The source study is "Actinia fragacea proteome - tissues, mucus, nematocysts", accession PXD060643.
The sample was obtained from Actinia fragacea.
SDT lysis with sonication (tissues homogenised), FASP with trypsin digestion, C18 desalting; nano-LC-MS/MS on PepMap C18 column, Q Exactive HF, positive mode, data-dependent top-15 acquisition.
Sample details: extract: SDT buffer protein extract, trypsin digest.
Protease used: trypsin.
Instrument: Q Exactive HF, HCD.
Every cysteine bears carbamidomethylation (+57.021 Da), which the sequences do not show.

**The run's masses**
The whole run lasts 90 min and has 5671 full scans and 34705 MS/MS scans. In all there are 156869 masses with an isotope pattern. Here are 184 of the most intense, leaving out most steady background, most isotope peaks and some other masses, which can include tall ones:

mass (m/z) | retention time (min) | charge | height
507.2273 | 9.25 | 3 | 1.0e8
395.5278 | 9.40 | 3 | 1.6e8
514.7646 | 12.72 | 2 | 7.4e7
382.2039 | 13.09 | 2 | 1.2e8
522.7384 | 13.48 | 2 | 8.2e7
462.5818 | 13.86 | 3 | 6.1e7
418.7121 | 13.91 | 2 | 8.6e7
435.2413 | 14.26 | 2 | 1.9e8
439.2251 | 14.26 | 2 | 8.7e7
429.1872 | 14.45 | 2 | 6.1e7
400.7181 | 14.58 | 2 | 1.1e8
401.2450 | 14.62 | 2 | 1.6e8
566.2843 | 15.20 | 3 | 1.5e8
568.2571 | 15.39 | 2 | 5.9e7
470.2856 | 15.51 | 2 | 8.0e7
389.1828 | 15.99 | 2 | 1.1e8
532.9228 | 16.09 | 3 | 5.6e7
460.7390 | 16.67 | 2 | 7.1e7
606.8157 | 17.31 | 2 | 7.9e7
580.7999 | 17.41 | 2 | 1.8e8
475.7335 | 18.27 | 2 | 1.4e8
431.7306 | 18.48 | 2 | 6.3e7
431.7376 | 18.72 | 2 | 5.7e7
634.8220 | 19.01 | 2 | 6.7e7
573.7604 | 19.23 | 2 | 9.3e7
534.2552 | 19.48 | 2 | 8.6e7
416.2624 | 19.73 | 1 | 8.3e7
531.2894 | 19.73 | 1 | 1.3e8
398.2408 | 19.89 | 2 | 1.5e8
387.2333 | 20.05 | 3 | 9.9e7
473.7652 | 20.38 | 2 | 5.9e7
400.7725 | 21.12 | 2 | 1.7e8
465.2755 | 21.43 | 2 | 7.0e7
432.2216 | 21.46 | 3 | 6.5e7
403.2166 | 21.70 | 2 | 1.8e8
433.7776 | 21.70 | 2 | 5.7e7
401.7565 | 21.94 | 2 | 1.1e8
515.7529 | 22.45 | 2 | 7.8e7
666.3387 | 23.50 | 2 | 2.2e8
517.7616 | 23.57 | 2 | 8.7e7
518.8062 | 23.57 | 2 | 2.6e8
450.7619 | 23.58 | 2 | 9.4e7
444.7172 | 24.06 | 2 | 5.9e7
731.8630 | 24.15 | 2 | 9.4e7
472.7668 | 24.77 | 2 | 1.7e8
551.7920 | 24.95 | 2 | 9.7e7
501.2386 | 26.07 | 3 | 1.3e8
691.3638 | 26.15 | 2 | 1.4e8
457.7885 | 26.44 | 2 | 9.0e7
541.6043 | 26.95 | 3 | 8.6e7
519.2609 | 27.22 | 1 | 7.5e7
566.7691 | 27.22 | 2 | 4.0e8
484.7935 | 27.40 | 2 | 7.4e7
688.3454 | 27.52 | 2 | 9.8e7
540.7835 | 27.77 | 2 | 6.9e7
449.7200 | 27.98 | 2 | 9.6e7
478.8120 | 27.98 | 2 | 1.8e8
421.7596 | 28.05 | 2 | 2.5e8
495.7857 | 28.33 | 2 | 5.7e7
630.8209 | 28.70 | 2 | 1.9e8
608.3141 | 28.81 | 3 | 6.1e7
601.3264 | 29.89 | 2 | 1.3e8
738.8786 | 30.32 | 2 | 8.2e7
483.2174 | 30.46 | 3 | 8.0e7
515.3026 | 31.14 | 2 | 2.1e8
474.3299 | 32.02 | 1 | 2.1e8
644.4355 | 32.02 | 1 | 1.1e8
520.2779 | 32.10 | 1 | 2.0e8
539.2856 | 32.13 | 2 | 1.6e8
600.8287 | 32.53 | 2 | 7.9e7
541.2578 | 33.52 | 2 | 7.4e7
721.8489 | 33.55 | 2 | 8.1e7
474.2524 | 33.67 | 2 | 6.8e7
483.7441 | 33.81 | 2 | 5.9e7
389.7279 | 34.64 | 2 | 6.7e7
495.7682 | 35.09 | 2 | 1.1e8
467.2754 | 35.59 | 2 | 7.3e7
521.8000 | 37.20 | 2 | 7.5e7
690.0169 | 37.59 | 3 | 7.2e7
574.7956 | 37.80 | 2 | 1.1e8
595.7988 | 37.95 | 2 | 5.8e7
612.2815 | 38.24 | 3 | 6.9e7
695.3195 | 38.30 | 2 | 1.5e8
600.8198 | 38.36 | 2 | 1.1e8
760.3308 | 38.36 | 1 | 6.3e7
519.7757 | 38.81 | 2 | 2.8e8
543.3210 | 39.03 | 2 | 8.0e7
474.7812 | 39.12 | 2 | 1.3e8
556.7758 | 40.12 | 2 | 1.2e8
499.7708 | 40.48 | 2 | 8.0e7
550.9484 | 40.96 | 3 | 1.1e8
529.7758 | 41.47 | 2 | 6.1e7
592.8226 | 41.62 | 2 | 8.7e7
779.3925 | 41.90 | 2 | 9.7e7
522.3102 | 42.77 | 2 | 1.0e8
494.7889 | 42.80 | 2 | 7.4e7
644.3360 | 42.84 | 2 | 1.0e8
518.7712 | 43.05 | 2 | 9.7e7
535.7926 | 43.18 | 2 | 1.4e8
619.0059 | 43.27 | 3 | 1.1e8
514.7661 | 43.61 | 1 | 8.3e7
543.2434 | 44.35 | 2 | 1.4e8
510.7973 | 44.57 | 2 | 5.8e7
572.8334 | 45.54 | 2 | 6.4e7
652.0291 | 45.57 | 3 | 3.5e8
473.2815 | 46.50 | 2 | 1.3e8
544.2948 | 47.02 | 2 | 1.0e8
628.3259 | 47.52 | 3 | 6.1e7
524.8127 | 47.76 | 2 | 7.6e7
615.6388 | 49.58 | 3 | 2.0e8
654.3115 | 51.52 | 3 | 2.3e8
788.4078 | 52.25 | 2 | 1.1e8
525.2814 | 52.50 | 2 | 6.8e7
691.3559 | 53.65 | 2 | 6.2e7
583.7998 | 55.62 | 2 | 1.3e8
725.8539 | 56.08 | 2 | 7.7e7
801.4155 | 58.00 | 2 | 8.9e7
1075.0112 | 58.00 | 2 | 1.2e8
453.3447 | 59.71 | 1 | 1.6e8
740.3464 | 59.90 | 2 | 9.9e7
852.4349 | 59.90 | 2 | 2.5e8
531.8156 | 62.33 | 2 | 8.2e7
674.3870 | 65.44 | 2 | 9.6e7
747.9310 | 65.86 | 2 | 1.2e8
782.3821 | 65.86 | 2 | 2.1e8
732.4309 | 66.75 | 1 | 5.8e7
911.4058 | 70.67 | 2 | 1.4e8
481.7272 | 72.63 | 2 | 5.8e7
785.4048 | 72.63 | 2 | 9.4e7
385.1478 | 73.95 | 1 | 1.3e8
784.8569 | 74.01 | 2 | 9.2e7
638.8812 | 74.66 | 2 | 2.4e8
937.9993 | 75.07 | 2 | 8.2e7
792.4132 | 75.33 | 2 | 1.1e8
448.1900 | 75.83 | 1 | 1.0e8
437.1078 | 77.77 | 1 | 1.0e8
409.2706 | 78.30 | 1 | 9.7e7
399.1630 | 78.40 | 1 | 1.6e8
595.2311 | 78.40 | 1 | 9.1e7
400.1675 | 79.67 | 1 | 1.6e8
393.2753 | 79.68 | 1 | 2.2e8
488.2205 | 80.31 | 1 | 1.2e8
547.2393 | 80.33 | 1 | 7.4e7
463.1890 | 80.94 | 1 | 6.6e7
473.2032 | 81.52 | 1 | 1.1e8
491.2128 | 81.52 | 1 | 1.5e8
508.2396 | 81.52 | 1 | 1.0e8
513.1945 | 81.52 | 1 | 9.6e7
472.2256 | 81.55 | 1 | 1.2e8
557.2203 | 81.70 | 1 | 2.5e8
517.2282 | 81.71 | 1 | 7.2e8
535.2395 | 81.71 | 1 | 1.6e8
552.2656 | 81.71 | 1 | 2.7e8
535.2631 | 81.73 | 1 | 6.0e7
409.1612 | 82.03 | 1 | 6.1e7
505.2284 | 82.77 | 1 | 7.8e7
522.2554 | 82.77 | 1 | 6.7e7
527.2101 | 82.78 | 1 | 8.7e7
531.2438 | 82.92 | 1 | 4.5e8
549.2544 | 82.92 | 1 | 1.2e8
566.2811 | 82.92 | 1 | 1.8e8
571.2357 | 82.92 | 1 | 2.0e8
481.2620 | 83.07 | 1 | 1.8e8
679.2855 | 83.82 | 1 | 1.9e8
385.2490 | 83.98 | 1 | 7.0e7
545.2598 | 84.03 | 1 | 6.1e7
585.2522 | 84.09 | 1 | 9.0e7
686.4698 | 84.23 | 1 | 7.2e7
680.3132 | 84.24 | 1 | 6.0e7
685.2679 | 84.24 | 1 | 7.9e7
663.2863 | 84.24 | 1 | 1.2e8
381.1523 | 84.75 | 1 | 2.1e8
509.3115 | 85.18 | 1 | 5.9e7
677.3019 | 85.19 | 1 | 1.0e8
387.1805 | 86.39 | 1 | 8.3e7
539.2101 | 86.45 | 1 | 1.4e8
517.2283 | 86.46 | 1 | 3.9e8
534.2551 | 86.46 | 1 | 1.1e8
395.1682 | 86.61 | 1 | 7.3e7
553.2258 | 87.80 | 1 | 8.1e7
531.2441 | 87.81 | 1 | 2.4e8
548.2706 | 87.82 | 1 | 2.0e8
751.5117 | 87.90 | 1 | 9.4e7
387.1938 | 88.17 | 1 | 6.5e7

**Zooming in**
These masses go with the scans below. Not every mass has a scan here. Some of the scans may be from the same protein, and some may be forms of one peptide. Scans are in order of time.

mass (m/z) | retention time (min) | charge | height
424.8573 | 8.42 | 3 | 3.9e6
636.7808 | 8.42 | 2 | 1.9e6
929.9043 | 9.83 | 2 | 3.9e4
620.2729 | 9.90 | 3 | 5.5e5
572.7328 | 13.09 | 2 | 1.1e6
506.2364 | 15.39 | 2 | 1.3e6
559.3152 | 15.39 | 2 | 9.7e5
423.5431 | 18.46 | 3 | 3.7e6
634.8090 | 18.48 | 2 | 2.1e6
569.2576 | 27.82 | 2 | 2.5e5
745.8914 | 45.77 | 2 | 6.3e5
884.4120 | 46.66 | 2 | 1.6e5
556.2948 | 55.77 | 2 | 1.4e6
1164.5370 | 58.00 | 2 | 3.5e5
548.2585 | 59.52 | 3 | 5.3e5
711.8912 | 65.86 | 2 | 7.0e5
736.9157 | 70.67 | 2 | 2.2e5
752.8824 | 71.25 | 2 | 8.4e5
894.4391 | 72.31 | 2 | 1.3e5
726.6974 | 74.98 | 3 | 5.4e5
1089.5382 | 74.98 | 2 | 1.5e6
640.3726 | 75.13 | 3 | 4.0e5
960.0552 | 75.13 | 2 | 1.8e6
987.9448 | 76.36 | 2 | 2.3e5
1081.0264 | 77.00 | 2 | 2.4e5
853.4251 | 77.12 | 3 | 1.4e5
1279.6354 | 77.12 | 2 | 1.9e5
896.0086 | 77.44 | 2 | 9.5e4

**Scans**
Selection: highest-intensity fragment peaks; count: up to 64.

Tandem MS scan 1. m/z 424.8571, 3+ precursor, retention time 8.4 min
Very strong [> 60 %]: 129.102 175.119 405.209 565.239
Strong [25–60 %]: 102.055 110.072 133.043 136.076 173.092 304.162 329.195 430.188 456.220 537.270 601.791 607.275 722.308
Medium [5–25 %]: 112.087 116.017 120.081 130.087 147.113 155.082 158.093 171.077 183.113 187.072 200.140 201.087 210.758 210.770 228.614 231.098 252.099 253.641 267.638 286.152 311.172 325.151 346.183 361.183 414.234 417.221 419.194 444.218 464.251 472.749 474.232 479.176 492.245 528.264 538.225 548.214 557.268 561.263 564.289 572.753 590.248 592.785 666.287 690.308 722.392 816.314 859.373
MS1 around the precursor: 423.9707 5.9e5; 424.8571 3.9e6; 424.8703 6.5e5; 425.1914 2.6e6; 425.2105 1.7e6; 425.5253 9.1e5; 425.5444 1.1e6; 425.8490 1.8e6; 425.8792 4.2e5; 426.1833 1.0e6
Ranking:
* KAEYDTCTER	99%
Assignments:
405.209 → y3
565.239 → y4
175.119 → y1
607.275 → b5
136.076 → imm. Y
133.043 → imm. C(cam)
304.162 → y2
102.055 → imm. E
492.245 → b4
666.287 → y5
112.087 → imm. R-NH3
200.140 → b2
286.152 → y2-H2O
158.093 → y1-NH3
311.172 → b3-H2O
479.176 → int AEYD
548.214 → y4-NH3
464.251 → a4
590.248 → b5-NH3
474.232 → b4-H2O
183.113 → b2-NH3
690.308 → b6-H2O

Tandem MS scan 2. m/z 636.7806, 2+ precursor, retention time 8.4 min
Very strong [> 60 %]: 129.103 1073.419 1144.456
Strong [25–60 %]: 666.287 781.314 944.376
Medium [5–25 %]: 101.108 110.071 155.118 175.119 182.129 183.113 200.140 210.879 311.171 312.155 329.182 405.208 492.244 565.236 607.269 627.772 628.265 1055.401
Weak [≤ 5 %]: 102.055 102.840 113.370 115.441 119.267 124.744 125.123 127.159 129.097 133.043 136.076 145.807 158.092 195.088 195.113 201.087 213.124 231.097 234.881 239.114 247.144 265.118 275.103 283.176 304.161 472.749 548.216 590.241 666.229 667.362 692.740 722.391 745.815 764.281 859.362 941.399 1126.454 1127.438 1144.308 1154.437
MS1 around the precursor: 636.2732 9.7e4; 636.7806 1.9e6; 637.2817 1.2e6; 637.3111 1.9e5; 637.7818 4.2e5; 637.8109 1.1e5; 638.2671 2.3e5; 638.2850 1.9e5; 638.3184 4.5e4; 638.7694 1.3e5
The same neutral mass as scan 1, at another charge and at about the same time. Shared peaks include scan 1's b2, b4, b5, y1, y2, y3, y4 and y5.
Ranking:
* KAEYDTCTER	99%
Assignments:
1144.456 → y9
1073.419 → y8
944.376 → y7
666.287 → y5
781.314 → y6
175.119 → y1
200.140 → b2
183.113 → b2-NH3
101.108 → a1
628.265 → prec-NH3(2+)
1055.401 → y8-H2O
311.171 → b3-H2O
329.182 → b3
627.772 → prec-H2O(2+)
182.129 → b2-H2O
492.244 → b4
607.269 → b5
565.236 → y4
405.208 → y3
312.155 → b3-NH3
102.055 → imm. E
136.076 → imm. Y
1127.438 → y9-NH3
158.092 → y1-NH3
201.087 → int AE
133.043 → imm. C(cam)
304.161 → y2
1126.454 → y9-H2O
764.281 → y6-NH3
548.216 → y4-NH3
231.097 → int TE
590.241 → b5-NH3

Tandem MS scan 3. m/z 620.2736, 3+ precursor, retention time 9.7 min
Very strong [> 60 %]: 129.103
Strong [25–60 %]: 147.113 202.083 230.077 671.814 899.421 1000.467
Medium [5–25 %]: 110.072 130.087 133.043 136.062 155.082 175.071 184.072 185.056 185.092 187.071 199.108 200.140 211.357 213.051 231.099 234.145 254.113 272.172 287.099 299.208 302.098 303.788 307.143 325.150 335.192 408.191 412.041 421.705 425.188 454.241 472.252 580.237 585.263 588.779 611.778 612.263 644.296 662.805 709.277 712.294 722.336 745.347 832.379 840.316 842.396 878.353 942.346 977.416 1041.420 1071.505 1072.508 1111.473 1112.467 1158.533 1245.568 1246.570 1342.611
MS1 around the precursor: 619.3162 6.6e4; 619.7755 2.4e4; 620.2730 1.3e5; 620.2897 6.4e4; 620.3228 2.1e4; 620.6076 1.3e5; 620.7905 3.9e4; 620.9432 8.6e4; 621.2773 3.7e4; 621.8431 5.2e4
Ranking:
* NDGETPSSATGPTGDHTSK	99%
Assignments:
129.103 → y1-H2O
230.077 → b2
899.421 → y9
671.814 → y14(2+)
202.083 → a2
1000.467 → y10
147.113 → y1
842.396 → y8
644.296 → y6
472.252 → y4
185.092 → int PS
421.705 → y8(2+)
745.347 → y7
187.071 → int GE
302.098 → int DGE
1158.533 → y12
234.145 → y2
722.336 → y15(2+)
1246.570 → y13 M+1
130.087 → y1-NH3
1342.611 → y14
231.099 → int ET
110.072 → imm. H
213.051 → b2-NH3
662.805 → y14-H2O(2+)
1245.568 → y13
1072.508 → y11 M+1
1071.505 → y11
287.099 → b3
335.192 → y3
454.241 → y4-H2O
175.071 → int SS
199.108 → int TP
155.082 → int GP
Probable second peptide in the scan: KGTIMEGDTCK/2 at m/z 620.29, with y2 307.143, y3 408.191, y5 580.237, y6 709.277, y10 1111.473

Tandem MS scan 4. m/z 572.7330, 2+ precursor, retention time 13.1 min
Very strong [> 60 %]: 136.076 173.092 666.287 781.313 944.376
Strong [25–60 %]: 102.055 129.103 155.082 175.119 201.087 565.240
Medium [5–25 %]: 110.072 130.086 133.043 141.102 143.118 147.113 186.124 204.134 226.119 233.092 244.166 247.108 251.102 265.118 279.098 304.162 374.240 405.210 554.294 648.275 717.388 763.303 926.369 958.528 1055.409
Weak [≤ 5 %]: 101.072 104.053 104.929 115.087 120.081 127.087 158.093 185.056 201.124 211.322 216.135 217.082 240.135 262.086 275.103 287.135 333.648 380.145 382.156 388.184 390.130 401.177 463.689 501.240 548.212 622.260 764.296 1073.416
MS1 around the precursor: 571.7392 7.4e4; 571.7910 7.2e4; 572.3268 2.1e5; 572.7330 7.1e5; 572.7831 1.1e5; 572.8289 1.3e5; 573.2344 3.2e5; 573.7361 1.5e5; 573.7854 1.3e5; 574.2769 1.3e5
Compared with scan 2, the neutral mass is about 128.10 Da lighter. The peaks in common include that scan's y1, y2, y3, y4, y5, y6, y7 and y8. Moved by the same mass: that scan's b3 to 201.087 (b2 here).
Ranking:
* AEYDTCTER	99%
Assignments:
944.376 → y7
173.092 → a2
136.076 → imm. Y
666.287 → y5
781.313 → y6
201.087 → b2
102.055 → imm. E
565.240 → y4
175.119 → y1
405.210 → y3
279.098 → int YD
133.043 → imm. C(cam)
763.303 → y6-H2O
926.369 → y7-H2O
251.102 → int YD-CO
304.162 → y2
1055.409 → y8-H2O
648.275 → y5-H2O
1073.416 → y8
217.082 → int DT
382.156 → y6-H2O(2+)
333.648 → y5(2+)
463.689 → y7-H2O(2+)
548.212 → y4-NH3
287.135 → y2-NH3
158.093 → y1-NH3
388.184 → y3-NH3
380.145 → int YDT
262.086 → int TC

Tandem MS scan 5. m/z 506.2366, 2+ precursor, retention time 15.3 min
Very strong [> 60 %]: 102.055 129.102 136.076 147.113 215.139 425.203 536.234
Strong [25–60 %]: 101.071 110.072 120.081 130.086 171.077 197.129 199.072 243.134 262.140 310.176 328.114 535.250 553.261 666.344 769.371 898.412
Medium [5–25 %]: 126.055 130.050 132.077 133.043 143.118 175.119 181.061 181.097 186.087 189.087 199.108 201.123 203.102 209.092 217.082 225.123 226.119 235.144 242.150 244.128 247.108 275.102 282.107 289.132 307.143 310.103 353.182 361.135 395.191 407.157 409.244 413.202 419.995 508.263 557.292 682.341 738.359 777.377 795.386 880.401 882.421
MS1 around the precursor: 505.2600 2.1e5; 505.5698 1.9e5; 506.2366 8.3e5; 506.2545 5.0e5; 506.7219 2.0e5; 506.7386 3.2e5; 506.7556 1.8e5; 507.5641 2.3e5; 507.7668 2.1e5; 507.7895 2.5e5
Ranking:
* ESEIQYDK	99%
Assignments:
129.102 → y1-H2O
102.055 → a1
147.113 → y1
215.139 → int EI-CO
425.203 → y3
536.234 → y4-NH3
136.076 → imm. Y
262.140 → y2
553.261 → y4
199.072 → b2-H2O
130.086 → y1-NH3
666.344 → y5
535.250 → y4-H2O
243.134 → int EI
328.114 → b3-H2O
101.071 → imm. Q
189.087 → a2
217.082 → b2
242.150 → int IQ
795.386 → y6
777.377 → y6-H2O
882.421 → y7
225.123 → int EI-H2O
407.157 → int QYD
244.128 → y2-H2O

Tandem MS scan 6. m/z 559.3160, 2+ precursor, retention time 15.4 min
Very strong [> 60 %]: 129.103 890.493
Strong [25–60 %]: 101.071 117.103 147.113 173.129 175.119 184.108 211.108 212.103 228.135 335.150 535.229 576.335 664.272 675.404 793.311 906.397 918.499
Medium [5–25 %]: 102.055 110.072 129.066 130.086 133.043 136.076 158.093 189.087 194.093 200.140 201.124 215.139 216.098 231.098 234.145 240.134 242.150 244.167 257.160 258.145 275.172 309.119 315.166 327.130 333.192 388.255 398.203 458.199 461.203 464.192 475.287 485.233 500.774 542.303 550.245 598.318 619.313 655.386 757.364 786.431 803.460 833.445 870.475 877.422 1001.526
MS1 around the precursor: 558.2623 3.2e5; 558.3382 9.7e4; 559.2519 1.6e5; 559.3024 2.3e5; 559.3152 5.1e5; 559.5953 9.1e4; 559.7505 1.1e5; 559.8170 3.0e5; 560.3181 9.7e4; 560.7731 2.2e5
Ranking:
* VQSQVTSIQK	99%
Assignments:
890.493 → y8
129.103 → y1-H2O
228.135 → b2
576.335 → y5
211.108 → b2-NH3
147.113 → y1
675.404 → y6
101.071 → imm. Q
258.145 → y2-NH3
475.287 → y4
275.172 → y2
500.774 → y9-H2O(2+)
315.166 → b3
257.160 → y2-H2O
1001.526 → y9-NH3
803.460 → y7
130.086 → y1-NH3
388.255 → y3
200.140 → a2
786.431 → y7-NH3

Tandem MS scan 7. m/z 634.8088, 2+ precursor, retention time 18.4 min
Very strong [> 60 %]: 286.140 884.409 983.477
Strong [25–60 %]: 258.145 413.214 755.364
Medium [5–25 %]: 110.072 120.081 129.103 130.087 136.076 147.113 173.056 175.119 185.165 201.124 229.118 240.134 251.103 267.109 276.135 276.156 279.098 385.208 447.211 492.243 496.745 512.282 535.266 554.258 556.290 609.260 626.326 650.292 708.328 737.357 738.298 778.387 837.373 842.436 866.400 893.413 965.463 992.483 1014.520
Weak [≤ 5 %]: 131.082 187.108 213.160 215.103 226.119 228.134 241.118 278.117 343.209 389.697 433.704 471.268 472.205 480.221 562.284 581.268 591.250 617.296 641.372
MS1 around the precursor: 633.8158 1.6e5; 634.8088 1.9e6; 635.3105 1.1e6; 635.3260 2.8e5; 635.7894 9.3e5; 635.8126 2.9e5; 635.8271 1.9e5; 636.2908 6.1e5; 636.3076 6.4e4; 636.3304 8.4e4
Ranking:
* DGLVEENVHEK	99%
Assignments:
286.140 → b3
884.409 → y7
983.477 → y8
413.214 → y3
258.145 → a3
755.364 → y6
129.103 → y1-H2O
866.400 → y7-H2O
626.326 → y5
173.056 → b2
147.113 → y1
492.243 → y8(2+)
276.156 → y2
267.109 → int HE
110.072 → imm. H
512.282 → y4
229.118 → int VE
185.165 → int LV-CO
385.208 → b4
737.357 → y6-H2O
201.124 → int VE-CO
130.087 → y1-NH3
965.463 → y8-H2O
433.704 → y7-H2O(2+)
480.221 → int ENVH
213.160 → int LV
472.205 → int VEEN

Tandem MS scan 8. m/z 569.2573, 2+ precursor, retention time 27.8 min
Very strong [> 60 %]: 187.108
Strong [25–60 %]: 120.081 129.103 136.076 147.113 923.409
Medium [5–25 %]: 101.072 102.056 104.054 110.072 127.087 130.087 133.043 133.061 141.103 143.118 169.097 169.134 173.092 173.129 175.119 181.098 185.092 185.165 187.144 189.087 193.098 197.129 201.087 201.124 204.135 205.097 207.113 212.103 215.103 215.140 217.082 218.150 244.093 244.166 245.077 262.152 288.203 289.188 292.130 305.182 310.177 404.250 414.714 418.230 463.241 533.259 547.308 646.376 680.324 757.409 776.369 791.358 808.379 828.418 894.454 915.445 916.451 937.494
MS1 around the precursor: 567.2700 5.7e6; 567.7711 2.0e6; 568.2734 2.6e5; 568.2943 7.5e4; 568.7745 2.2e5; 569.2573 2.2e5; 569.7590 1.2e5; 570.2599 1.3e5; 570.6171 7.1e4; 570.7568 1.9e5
Ranking:
* DVDQFDEAAK	99%
Assignments:
187.108 → a2
120.081 → imm. F
129.103 → y1-H2O
923.409 → y8
147.113 → y1
680.324 → y6
215.103 → b2
102.056 → imm. E
101.072 → imm. Q
130.087 → y1-NH3
201.124 → y2-NH3
289.188 → y3
418.230 → y4
533.259 → y5
791.358 → y7-NH3
808.379 → y7
218.150 → y2

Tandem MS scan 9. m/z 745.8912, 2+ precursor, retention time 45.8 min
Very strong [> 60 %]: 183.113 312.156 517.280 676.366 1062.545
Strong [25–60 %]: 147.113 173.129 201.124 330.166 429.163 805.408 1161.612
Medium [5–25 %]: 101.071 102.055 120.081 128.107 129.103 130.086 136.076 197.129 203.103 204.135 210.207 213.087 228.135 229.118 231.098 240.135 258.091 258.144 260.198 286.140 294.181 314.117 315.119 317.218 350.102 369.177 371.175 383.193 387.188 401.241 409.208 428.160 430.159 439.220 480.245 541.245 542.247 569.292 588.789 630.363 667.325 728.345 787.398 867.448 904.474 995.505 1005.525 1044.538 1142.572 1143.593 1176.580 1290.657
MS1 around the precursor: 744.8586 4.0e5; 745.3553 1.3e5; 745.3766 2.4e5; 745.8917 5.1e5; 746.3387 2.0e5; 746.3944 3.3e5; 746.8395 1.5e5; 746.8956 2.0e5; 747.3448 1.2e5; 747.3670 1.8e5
Ranking:
* VTEVGTVEPVADFK	99%
Assignments:
1062.545 → y10
676.366 → y6
312.156 → b3-H2O
183.113 → b2-H2O
201.124 → b2
330.166 → b3
173.129 → a2
805.408 → y7
1161.612 → y11
147.113 → y1
129.103 → y1-H2O
1005.525 → y9
294.181 → y2
904.474 → y8
231.098 → int TE
120.081 → imm. F
383.193 → int PVAD
480.245 → y4
787.398 → y7-H2O
229.118 → int EV
409.208 → y3
102.055 → imm. E
1044.538 → y10-H2O
197.129 → int PV
130.086 → y1-NH3
240.135 → int VGT-H2O
213.087 → int TE-H2O
1290.657 → y12
286.140 → int EVG
258.144 → int VGT
569.292 → b6-H2O
387.188 → int TEVG
203.103 → int TE-CO
Probable second peptide in the scan: SDM[Oxidation]FQTVDLYEK/2 at m/z 746.34, with b3 350.102, y3 439.220, y5 667.325, y7 867.448, y8 995.505, y9 1142.572

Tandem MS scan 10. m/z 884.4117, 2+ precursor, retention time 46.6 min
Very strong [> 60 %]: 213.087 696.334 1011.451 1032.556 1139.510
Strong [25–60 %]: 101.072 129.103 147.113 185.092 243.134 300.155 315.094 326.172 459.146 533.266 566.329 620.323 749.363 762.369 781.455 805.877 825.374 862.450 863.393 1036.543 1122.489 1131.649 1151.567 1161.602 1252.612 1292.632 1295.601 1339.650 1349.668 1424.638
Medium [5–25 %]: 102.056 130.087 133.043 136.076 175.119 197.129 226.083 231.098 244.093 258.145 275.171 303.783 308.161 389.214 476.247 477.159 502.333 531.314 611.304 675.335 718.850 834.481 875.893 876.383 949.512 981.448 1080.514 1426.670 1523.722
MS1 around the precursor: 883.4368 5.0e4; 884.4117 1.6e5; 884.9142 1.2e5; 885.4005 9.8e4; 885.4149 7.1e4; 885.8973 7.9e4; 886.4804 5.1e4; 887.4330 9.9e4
Ranking:
* ETLEGVQWEYGSNQK	99%
Assignments:
1011.451 → y8
696.334 → y6
1139.510 → y9
213.087 → b2-H2O
1295.601 → y11
533.266 → y5
1122.489 → y9-NH3
129.103 → y1-H2O
825.374 → y7
326.172 → b3-H2O
147.113 → y1
300.155 → int LEG
1424.638 → y12
101.072 → imm. Q
136.076 → imm. Y
258.145 → y2-NH3
231.098 → b2
130.087 → y1-NH3
389.214 → y3
611.304 → b6-H2O
275.171 → y2
476.247 → y4
875.893 → prec-NH3(2+)
102.056 → a1

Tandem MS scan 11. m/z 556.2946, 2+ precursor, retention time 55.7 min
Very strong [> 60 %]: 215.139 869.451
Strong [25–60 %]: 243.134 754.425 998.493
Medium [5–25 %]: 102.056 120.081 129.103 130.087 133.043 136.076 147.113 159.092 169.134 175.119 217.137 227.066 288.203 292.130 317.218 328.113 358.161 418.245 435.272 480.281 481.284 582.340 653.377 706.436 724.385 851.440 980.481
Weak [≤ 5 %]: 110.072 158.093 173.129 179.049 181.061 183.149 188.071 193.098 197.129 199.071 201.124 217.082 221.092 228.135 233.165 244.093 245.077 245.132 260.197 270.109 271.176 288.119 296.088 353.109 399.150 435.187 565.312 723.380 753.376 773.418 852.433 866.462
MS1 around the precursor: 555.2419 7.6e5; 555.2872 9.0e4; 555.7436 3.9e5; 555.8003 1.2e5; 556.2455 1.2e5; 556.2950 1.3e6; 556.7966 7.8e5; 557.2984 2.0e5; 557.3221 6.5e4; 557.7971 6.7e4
Ranking:
* IEDTAFFLR	99%
Assignments:
869.451 → y7
215.139 → a2
998.493 → y8
754.425 → y6
243.134 → b2
582.340 → y4
175.119 → y1
653.377 → y5
435.272 → y3
120.081 → imm. F
980.481 → y8-H2O
102.056 → imm. E
418.245 → y3-NH3
851.440 → y7-H2O
358.161 → b3
227.066 → int ED-H2O
288.203 → y2
158.093 → y1-NH3
199.071 → int DT-H2O
217.082 → int DT
271.176 → y2-NH3
270.109 → int DTA-H2O
852.433 → y7-NH3
435.187 → int DTAF
288.119 → int DTA
245.077 → int ED
565.312 → y4-NH3

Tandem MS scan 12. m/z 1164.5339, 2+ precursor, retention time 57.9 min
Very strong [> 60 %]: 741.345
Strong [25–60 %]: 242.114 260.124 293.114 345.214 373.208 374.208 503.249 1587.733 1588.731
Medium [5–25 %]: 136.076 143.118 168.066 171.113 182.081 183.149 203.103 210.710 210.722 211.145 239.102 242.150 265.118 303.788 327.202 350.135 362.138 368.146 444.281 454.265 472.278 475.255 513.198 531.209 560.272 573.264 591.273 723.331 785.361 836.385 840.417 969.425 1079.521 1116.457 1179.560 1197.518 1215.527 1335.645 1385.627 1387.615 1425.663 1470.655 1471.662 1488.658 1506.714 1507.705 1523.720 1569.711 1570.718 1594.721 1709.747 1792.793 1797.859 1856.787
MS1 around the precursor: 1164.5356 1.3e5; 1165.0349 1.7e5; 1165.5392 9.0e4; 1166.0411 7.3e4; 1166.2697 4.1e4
Ranking: unassigned

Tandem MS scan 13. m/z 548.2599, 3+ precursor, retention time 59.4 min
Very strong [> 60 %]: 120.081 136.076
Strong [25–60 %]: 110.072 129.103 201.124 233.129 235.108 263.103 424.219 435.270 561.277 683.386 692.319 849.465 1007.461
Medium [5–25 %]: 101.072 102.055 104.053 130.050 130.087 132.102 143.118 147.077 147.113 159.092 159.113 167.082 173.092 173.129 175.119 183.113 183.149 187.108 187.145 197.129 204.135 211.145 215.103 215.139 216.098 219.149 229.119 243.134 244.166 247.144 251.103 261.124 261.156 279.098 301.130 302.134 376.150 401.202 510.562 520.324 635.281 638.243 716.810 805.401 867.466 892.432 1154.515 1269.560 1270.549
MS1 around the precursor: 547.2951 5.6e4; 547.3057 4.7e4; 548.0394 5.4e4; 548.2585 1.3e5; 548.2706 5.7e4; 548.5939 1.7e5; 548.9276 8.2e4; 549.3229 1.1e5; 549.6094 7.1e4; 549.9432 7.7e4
Ranking:
* IPYDFDSIMHYGGK	99%
Assignments:
120.081 → imm. F
136.076 → imm. Y
129.103 → y1-H2O
233.129 → int PY-CO
424.219 → y4
692.319 → y6
561.277 → y5
235.108 → int DF-CO
110.072 → imm. H
263.103 → int DF
201.124 → int SI
1007.461 → y9
187.108 → y2-NH3
104.053 → imm. M
147.113 → y1
130.087 → y1-NH3
376.150 → int PYD
892.432 → y8
510.562 → y13(3+)
261.156 → y3
261.124 → int PY
279.098 → int YD
635.281 → y11(2+)
173.129 → int SI-CO
638.243 → int PYDFD
1154.515 → y10
716.810 → y12(2+)
204.135 → y2
183.149 → a2
1269.560 → y11
301.130 → int HY
183.113 → int SI-H2O
211.145 → b2
805.401 → y7
251.103 → int YD-CO

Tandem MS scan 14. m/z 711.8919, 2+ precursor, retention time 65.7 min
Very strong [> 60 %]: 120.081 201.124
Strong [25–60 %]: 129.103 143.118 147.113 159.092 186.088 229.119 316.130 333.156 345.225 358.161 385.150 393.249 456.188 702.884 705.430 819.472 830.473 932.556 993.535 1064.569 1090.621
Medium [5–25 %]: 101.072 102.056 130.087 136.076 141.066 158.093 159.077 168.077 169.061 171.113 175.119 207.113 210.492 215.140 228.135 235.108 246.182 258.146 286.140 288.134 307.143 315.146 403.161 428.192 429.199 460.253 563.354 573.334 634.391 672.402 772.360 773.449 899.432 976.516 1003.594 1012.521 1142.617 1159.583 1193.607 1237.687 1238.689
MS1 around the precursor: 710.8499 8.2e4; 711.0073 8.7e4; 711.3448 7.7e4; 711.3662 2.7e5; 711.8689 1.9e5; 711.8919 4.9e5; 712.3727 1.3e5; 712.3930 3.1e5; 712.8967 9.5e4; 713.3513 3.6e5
Ranking:
* QGFSALNAAGIFVK	99%
Assignments:
120.081 → imm. F
819.472 → y8
143.118 → int GI-CO
129.103 → y1-H2O
147.113 → y1
702.884 → prec-H2O(2+)
393.249 → y3
932.556 → y9
186.088 → b2
333.156 → b3
1090.621 → y11
705.430 → y7
316.130 → b3-NH3
101.072 → a1
563.354 → y5
634.391 → y6
403.161 → b4-NH3
130.087 → y1-NH3
1003.594 → y10
171.113 → int GI
246.182 → y2
168.077 → b2-H2O
899.432 → b10-H2O
1012.521 → b11-H2O
207.113 → int FS-CO
169.061 → b2-NH3
1159.583 → b12-H2O
772.360 → b8-NH3
235.108 → int FS
1238.689 → y12 M+1
158.093 → a2
159.077 → int SA
141.066 → int SA-H2O
1237.687 → y12
315.146 → b3-H2O
228.135 → int LN

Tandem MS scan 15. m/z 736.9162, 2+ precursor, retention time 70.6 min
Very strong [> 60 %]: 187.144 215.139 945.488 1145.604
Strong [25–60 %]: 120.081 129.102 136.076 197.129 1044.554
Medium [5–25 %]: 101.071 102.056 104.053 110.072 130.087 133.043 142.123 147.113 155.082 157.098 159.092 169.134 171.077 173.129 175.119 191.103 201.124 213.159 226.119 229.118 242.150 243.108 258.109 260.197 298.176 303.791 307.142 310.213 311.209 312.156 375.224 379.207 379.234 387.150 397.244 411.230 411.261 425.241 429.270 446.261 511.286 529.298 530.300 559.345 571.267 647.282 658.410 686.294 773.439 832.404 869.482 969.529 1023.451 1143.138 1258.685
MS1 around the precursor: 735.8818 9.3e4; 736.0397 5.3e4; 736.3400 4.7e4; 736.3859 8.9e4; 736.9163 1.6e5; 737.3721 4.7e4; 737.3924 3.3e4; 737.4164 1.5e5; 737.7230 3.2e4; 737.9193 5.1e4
Ranking:
* ITITVGDDVLADLK	99%
Assignments:
945.488 → y9
215.139 → b2
187.144 → a2
1145.604 → y11
1044.554 → y10
197.129 → b2-H2O
129.102 → y1-H2O
147.113 → y1
310.213 → b3-H2O
260.197 → y2
201.124 → int TV
446.261 → y4
411.261 → b4-H2O
1258.685 → y12
773.439 → y7
375.224 → y3
429.270 → b4
559.345 → y5
130.087 → y1-NH3
229.118 → int DL
658.410 → y6
173.129 → int TV-CO
213.159 → int VL
387.150 → int VGDD
157.098 → int VG

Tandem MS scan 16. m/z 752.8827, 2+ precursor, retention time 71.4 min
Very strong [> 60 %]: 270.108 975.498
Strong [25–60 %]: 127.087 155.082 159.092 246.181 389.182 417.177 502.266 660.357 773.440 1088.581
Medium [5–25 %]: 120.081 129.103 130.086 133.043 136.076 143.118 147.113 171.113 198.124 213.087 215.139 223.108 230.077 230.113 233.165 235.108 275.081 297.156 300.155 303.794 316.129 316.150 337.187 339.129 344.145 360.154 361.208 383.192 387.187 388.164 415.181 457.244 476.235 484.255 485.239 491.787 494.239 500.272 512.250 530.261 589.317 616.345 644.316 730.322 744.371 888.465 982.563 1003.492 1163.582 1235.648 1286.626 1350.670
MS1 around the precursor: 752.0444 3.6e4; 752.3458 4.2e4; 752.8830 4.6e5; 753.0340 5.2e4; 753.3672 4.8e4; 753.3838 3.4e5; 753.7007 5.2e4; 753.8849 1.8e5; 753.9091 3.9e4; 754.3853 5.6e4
Ranking:
* GPDFLSDIALDDVK	99%
Assignments:
975.498 → y9
270.108 → b3
1088.581 → y10
389.182 → a4
502.266 → a5
127.087 → a2
660.357 → y6
155.082 → b2
246.181 → y2
773.440 → y7
417.177 → b4
213.087 → int PD
888.465 → y8
476.235 → y4
147.113 → y1
589.317 → y5
1235.648 → y11
120.081 → imm. F
129.103 → y1-H2O
361.208 → y3
387.187 → int SDIA
530.261 → b5
1350.670 → y12
360.154 → int PDF
415.181 → int ALDD
130.086 → y1-NH3
316.150 → int LSD
512.250 → b5-H2O
300.155 → int DIA
744.371 → prec-NH3(2+)
344.145 → int LDD

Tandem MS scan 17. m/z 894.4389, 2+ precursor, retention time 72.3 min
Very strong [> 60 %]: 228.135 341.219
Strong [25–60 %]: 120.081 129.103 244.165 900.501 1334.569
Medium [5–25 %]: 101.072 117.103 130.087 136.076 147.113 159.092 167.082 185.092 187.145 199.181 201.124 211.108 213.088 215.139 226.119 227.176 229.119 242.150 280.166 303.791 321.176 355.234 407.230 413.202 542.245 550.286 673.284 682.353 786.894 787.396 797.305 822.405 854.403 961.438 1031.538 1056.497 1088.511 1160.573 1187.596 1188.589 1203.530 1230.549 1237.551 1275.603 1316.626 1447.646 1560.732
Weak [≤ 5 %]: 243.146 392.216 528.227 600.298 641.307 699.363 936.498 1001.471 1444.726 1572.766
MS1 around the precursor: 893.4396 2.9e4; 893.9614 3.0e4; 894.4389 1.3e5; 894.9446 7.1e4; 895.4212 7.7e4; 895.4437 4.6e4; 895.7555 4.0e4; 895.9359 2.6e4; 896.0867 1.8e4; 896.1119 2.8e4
Ranking:
* VQLIMDSFGDQFYPK	99%
Assignments:
228.135 → b2
341.219 → b3
1334.569 → y11
129.103 → y1-H2O
244.165 → y2
120.081 → imm. F
1203.530 → y10
1088.511 → y9
787.396 → b7
211.108 → b2-NH3
1447.646 → y12
1560.732 → y13
854.403 → y7
147.113 → y1
136.076 → imm. Y
407.230 → y3
682.353 → y5
101.072 → imm. Q
199.181 → int LI-CO
227.176 → int LI
242.150 → int QL
130.087 → y1-NH3
355.234 → int QLI
1001.471 → y8

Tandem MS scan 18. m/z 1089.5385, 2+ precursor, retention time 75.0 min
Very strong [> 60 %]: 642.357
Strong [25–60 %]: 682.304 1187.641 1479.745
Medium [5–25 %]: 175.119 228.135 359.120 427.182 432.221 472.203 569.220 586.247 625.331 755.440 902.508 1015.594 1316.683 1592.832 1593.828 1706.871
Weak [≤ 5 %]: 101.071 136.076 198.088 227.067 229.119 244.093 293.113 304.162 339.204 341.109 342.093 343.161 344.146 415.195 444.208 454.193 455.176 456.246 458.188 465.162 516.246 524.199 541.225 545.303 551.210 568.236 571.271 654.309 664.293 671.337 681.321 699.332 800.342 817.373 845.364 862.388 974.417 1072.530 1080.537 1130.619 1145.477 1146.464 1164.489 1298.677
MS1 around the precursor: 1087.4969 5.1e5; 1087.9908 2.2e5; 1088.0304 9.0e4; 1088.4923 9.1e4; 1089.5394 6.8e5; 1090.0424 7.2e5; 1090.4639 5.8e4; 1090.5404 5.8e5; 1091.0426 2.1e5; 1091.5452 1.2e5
Ranking:
* QDDLNLYEGDIFIPIQER	99%
Assignments:
642.357 → y5
1479.745 → y12
1187.641 → y10
682.304 → b6-NH3
1316.683 → y11
902.508 → y7
1015.594 → y8
755.440 → y6
359.120 → b3
569.220 → b5-NH3
1593.828 → y13 M+1
1592.832 → y13
175.119 → y1
625.331 → y5-NH3
1706.871 → y14
586.247 → b5
432.221 → y3
228.135 → int LN
472.203 → b4
1130.619 → y9
342.093 → b3-NH3
455.176 → b4-NH3
568.236 → b5-H2O
845.364 → b7-NH3
341.109 → b3-H2O
699.332 → b6
681.321 → b6-H2O
101.071 → a1
454.193 → b4-H2O
244.093 → b2
343.161 → int DLN
304.162 → y2
1298.677 → y11-H2O
1080.537 → prec-H2O(2+)
862.388 → b7
458.188 → int DDLN
136.076 → imm. Y
444.208 → a4
227.067 → b2-NH3
671.337 → a6
339.204 → int PIQ
1145.477 → b10-H2O
545.303 → y4
1146.464 → b10-NH3
974.417 → b8-NH3
229.119 → int DL
293.113 → int YE
465.162 → int YEGD
456.246 → int DLNL
344.146 → int DDL
415.195 → y3-NH3

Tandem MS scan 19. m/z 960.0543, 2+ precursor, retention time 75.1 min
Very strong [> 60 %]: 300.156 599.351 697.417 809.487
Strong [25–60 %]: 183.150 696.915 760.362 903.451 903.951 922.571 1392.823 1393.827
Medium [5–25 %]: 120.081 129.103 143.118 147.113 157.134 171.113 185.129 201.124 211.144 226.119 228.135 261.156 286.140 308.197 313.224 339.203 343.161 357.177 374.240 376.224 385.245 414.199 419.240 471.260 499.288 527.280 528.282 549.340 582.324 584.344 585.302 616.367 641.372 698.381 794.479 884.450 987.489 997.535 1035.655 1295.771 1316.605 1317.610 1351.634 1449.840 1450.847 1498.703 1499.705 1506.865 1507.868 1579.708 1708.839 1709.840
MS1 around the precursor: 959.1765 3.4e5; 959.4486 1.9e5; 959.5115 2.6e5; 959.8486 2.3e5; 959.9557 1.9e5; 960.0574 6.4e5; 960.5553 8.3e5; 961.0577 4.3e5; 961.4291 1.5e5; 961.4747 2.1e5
Ranking:
* IADIGGPPYLLPLPQLNK	99%
Assignments:
809.487 → y7
599.351 → y5
300.156 → b3
697.417 → y12(2+) M+1
696.915 → y12(2+)
183.150 → int LP-CO
922.571 → y8
1393.827 → y12 M+1
1392.823 → y12
1507.868 → y14 M+1
1506.865 → y14
211.144 → int LP
1295.771 → y11
584.344 → int PPYLL
471.260 → int PPYL
228.135 → int LN
261.156 → y2
308.197 → int PLP
357.177 → int ADIG
1450.847 → y13 M+1
226.119 → int PQ
1449.840 → y13
374.240 → y3
1035.655 → y9
147.113 → y1
185.129 → b2
339.203 → int LPQ
171.113 → int IG
129.103 → y1-H2O
582.324 → y5-NH3
286.140 → int DIG
143.118 → int IG-CO
884.450 → b9
499.288 → a6
997.535 → b10
549.340 → int PLPQL
343.161 → int DIGG
527.280 → b6
157.134 → a2

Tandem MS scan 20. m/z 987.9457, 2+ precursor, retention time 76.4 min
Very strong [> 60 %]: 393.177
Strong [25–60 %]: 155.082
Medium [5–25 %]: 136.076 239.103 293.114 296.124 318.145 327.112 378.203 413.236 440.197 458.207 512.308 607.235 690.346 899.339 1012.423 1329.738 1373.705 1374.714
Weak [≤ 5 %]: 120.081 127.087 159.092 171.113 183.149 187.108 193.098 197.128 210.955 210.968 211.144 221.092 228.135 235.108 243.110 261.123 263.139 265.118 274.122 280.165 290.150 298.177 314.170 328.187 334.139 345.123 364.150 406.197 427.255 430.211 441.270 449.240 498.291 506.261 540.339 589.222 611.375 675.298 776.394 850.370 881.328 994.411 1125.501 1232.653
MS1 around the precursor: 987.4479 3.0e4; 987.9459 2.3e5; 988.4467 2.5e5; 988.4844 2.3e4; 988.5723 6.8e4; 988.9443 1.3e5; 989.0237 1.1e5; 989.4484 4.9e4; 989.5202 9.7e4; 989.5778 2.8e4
Ranking:
* GSEDFAYEIICPSIPGYG	99%
Assignments:
393.177 → y4
155.082 → int PG
239.103 → y2
136.076 → imm. Y
318.145 → int PGY
1012.423 → b9
296.124 → y3
690.346 → y7
327.112 → int CPS-H2O
458.207 → int ICPS
293.114 → int YE
899.339 → b8
607.235 → b6
221.092 → y2-H2O
120.081 → imm. F
850.370 → y8
345.123 → int CPS
994.411 → b9-H2O
274.122 → int IC
183.149 → int IP-CO
406.197 → int YEI
589.222 → b6-H2O
298.177 → int PSI
334.139 → int DFA
364.150 → int AYE
265.118 → int YE-CO
211.144 → int IP
127.087 → int PG-CO
235.108 → int AY
506.261 → y5
280.165 → int PSI-H2O
881.328 → b8-H2O
1125.501 → b10

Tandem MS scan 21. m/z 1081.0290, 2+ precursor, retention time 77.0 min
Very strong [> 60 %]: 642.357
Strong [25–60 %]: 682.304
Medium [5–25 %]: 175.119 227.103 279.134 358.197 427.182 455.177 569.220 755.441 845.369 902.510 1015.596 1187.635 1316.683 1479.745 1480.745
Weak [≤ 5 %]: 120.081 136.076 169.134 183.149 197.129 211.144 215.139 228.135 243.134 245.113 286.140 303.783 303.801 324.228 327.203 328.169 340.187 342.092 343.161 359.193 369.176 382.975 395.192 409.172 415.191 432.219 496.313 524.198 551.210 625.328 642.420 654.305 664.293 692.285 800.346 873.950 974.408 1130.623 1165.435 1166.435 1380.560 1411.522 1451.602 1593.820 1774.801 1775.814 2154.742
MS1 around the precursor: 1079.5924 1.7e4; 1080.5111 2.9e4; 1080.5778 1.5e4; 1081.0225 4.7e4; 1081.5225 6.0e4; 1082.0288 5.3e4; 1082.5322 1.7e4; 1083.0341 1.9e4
Against scan 18, the neutral mass is about 17.02 Da lighter. Shared peaks include scan 18's y5, y6, y7, y8, y9, y10, y11 and y12. Moved by the same mass: scan 18's b3 to 342.092, b4 to 455.177, b5 to 569.220, b6 to 682.304, b7 to 845.369.
Ranking:
* [Gln->pyro-Glu]-QDDLNLYEGDIFIPIQER	99%
Assignments:
642.357 → y5
682.304 → b6
569.220 → b5
902.510 → y7
1480.745 → y12 M+1
1187.635 → y10
1479.745 → y12
455.177 → b4
755.441 → y6
1316.683 → y11
427.182 → a4
1015.596 → y8
845.369 → b7
175.119 → y1
432.219 → y3
120.081 → imm. F
136.076 → imm. Y
228.135 → int LN
625.328 → y5-NH3
974.408 → b8
211.144 → int IP
183.149 → int IP-CO
324.228 → int IPI
664.293 → b6-H2O
551.210 → b5-H2O
286.140 → int GDI
1130.623 → y9
654.305 → a6
342.092 → b3
415.191 → y3-NH3
343.161 → int DLN

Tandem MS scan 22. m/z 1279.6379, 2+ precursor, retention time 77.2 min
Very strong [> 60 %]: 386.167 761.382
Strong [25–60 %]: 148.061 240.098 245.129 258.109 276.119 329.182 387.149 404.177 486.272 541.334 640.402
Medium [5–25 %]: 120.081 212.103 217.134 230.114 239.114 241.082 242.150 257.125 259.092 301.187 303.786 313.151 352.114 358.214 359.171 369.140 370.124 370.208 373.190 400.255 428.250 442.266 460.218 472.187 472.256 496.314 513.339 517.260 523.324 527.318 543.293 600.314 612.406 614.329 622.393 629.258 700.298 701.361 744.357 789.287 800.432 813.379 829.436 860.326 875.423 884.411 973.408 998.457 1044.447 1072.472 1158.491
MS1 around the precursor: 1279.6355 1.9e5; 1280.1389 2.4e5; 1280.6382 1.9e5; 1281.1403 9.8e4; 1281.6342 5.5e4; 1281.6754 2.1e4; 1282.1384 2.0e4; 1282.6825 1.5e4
Ranking:
* GTAVVLVCPVDGMEAIANPFIQQE	99%
Assignments:
761.382 → y6
386.167 → y3-H2O
541.334 → b6
404.177 → y3
486.272 → int PFIQ
276.119 → y2
387.149 → y3-NH3
640.402 → b7
148.061 → y1
245.129 → int PF
258.109 → y2-H2O
329.182 → b4
428.250 → b5
523.324 → b6-H2O
259.092 → y2-NH3
800.432 → b8
212.103 → b3-H2O
358.214 → int PFI
217.134 → int PF-CO
744.357 → y6-NH3
614.329 → int PFIQQ
472.256 → int VLVC
875.423 → y7
622.393 → b7-H2O
513.339 → a6
242.150 → int IQ
400.255 → a5
612.406 → a7
359.171 → int NPF
230.114 → b3
257.125 → int QQ
629.258 → int PVDGME
517.260 → y4
370.208 → int IQQ
120.081 → imm. F
301.187 → a4
472.187 → int CPVD
373.190 → int LVC

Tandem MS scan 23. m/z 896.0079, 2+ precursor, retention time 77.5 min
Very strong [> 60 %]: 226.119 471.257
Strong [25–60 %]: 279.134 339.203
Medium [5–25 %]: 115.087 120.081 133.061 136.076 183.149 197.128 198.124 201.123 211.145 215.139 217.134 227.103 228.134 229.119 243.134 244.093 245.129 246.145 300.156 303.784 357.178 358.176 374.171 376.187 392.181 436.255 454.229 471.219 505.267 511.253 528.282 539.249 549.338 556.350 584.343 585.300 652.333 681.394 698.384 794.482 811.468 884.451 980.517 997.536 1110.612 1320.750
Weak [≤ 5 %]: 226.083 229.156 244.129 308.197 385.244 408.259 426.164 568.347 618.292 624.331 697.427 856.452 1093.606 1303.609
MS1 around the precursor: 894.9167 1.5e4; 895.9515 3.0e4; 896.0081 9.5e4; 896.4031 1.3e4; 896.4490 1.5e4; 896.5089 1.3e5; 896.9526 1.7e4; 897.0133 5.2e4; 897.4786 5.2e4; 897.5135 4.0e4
Compared with scan 19, this peptide measures about 128.09 Da lighter. Shared peaks include scan 19's b3, b9 and b10. Moved by the same mass: scan 19's y2 to 133.061 (y1 here), y3 to 246.145 (y2 here), y5 to 471.257 (y4 here), y7 to 681.394 (y6 here), y8 to 794.482 (y7 here).
Ranking:
* IADIGGPPYLLPLPQLN	99%
Assignments:
471.257 → y4
339.203 → int LPQ
681.394 → y6
584.343 → y5
454.229 → y4-NH3
997.536 → b10
794.482 → y7
884.451 → b9
246.145 → y2
1110.612 → b11
300.156 → b3
358.176 → int PPY
549.338 → int PLPQL
436.255 → int PLPQ
133.061 → y1
136.076 → imm. Y
229.119 → y2-NH3
357.178 → y3-NH3
1320.750 → b13
228.134 → y2-H2O
308.197 → int PLP
697.427 → int PYLLPL
856.452 → a9
624.331 → b7

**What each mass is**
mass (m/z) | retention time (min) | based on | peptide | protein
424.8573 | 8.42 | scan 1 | KAEYDTCTER | Cytochrome b-c1 complex subunit 6, mitochondrial-like (A0A6P8HS37)
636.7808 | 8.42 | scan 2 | KAEYDTCTER | Cytochrome b-c1 complex subunit 6, mitochondrial-like (A0A6P8HS37)
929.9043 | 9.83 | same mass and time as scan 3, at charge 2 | NDGETPSSATGPTGDHTSK | Metalloendopeptidase (A0A6P8HAS9)
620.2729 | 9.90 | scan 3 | NDGETPSSATGPTGDHTSK | Metalloendopeptidase (A0A6P8HAS9)
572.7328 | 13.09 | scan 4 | AEYDTCTER | Cytochrome b-c1 complex subunit 6, mitochondrial-like (A0A6P8HS37)
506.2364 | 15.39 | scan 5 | ESEIQYDK | Metalloendopeptidase (A0A6P8HAS9)
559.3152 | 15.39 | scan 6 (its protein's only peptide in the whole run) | VQSQVTSIQK | Kinesin heavy chain (A0A6P8I266) (rests on one peptide)
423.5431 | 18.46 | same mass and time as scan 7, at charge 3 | DGLVEENVHEK | Metalloendopeptidase (A0A6P8HAS9)
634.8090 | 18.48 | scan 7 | DGLVEENVHEK | Metalloendopeptidase (A0A6P8HAS9)
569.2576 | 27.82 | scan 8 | DVDQFDEAAK | X-ray repair cross-complementing protein 5 (A0A6P8H938)
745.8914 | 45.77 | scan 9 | VTEVGTVEPVADFK | X-ray repair cross-complementing protein 5 (A0A6P8H938)
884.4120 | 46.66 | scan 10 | ETLEGVQWEYGSNQK | Epoxide hydrolase 1-like (A0A6P8IZD5)
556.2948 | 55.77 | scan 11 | IEDTAFFLR | Hemicentin-2-like (A0A6P8IN86)
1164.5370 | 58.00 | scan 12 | no label | -
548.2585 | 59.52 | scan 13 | IPYDFDSIMHYGGK | Metalloendopeptidase (A0A6P8HAS9)
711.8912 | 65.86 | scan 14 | QGFSALNAAGIFVK | Epoxide hydrolase 1-like (A0A6P8IZD5)
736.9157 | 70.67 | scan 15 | ITITVGDDVLADLK | Epoxide hydrolase 1-like (A0A6P8IZD5)
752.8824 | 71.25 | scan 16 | GPDFLSDIALDDVK | Metalloendopeptidase (A0A6P8HAS9)
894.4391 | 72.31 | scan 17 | VQLIMDSFGDQFYPK | X-ray repair cross-complementing protein 5 (A0A6P8H938)
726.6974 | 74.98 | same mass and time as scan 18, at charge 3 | QDDLNLYEGDIFIPIQER | Metalloendopeptidase (A0A6P8HAS9)
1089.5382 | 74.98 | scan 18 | QDDLNLYEGDIFIPIQER | Metalloendopeptidase (A0A6P8HAS9)
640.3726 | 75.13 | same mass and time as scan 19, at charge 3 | IADIGGPPYLLPLPQLNK | Ester hydrolase C11orf54 homolog (A0A6P8H9Y2)
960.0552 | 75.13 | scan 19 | IADIGGPPYLLPLPQLNK | Ester hydrolase C11orf54 homolog (A0A6P8H9Y2)
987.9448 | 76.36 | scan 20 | GSEDFAYEIICPSIPGYG | Epoxide hydrolase 1-like (A0A6P8IZD5)
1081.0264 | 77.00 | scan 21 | [Gln->pyro-Glu]-QDDLNLYEGDIFIPIQER | Metalloendopeptidase (A0A6P8HAS9)
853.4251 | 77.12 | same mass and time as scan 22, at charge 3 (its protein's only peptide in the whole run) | GTAVVLVCPVDGMEAIANPFIQQE | U6 snRNA-associated Sm-like protein LSm7 (A0A6P8HMU2) (rests on one peptide)
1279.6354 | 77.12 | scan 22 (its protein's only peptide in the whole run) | GTAVVLVCPVDGMEAIANPFIQQE | U6 snRNA-associated Sm-like protein LSm7 (A0A6P8HMU2) (rests on one peptide)
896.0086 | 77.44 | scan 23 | IADIGGPPYLLPLPQLN | Ester hydrolase C11orf54 homolog (A0A6P8H9Y2)

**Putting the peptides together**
- Scans 1, 2 and 4: 2 peptides of Cytochrome b-c1 complex subunit 6, mitochondrial-like (LOC116295505, A0A6P8HS37, Actinia tenebrosa). These scans cover residues 67-76 of its 111 residues.
- Scans 3, 5, 7, 13, 16, 18 and 21: 6 peptides of Metalloendopeptidase (LOC116287250, A0A6P8HAS9, Actinia tenebrosa). These scans cover residues 30-40, 47-64, 229-242, 433-451, 545-558 and 628-635 of its 659 residues.
- Scans 8, 9 and 17: 3 peptides of X-ray repair cross-complementing protein 5 (LOC116290096, A0A6P8H938, Actinia tenebrosa). These scans cover residues 598-611, 618-627 and 634-648 of its 746 residues.
- Scans 10, 14, 15 and 20: 4 peptides of Epoxide hydrolase 1-like (LOC116306879, A0A6P8IZD5, Actinia tenebrosa). These scans cover residues 309-322, 332-346, 424-441 and 449-462 of its 695 residues.
- Scans 19 and 23: 2 peptides of Ester hydrolase C11orf54 homolog (LOC116287052, A0A6P8H9Y2, Actinia tenebrosa). These scans cover residues 69-86 of its 321 residues.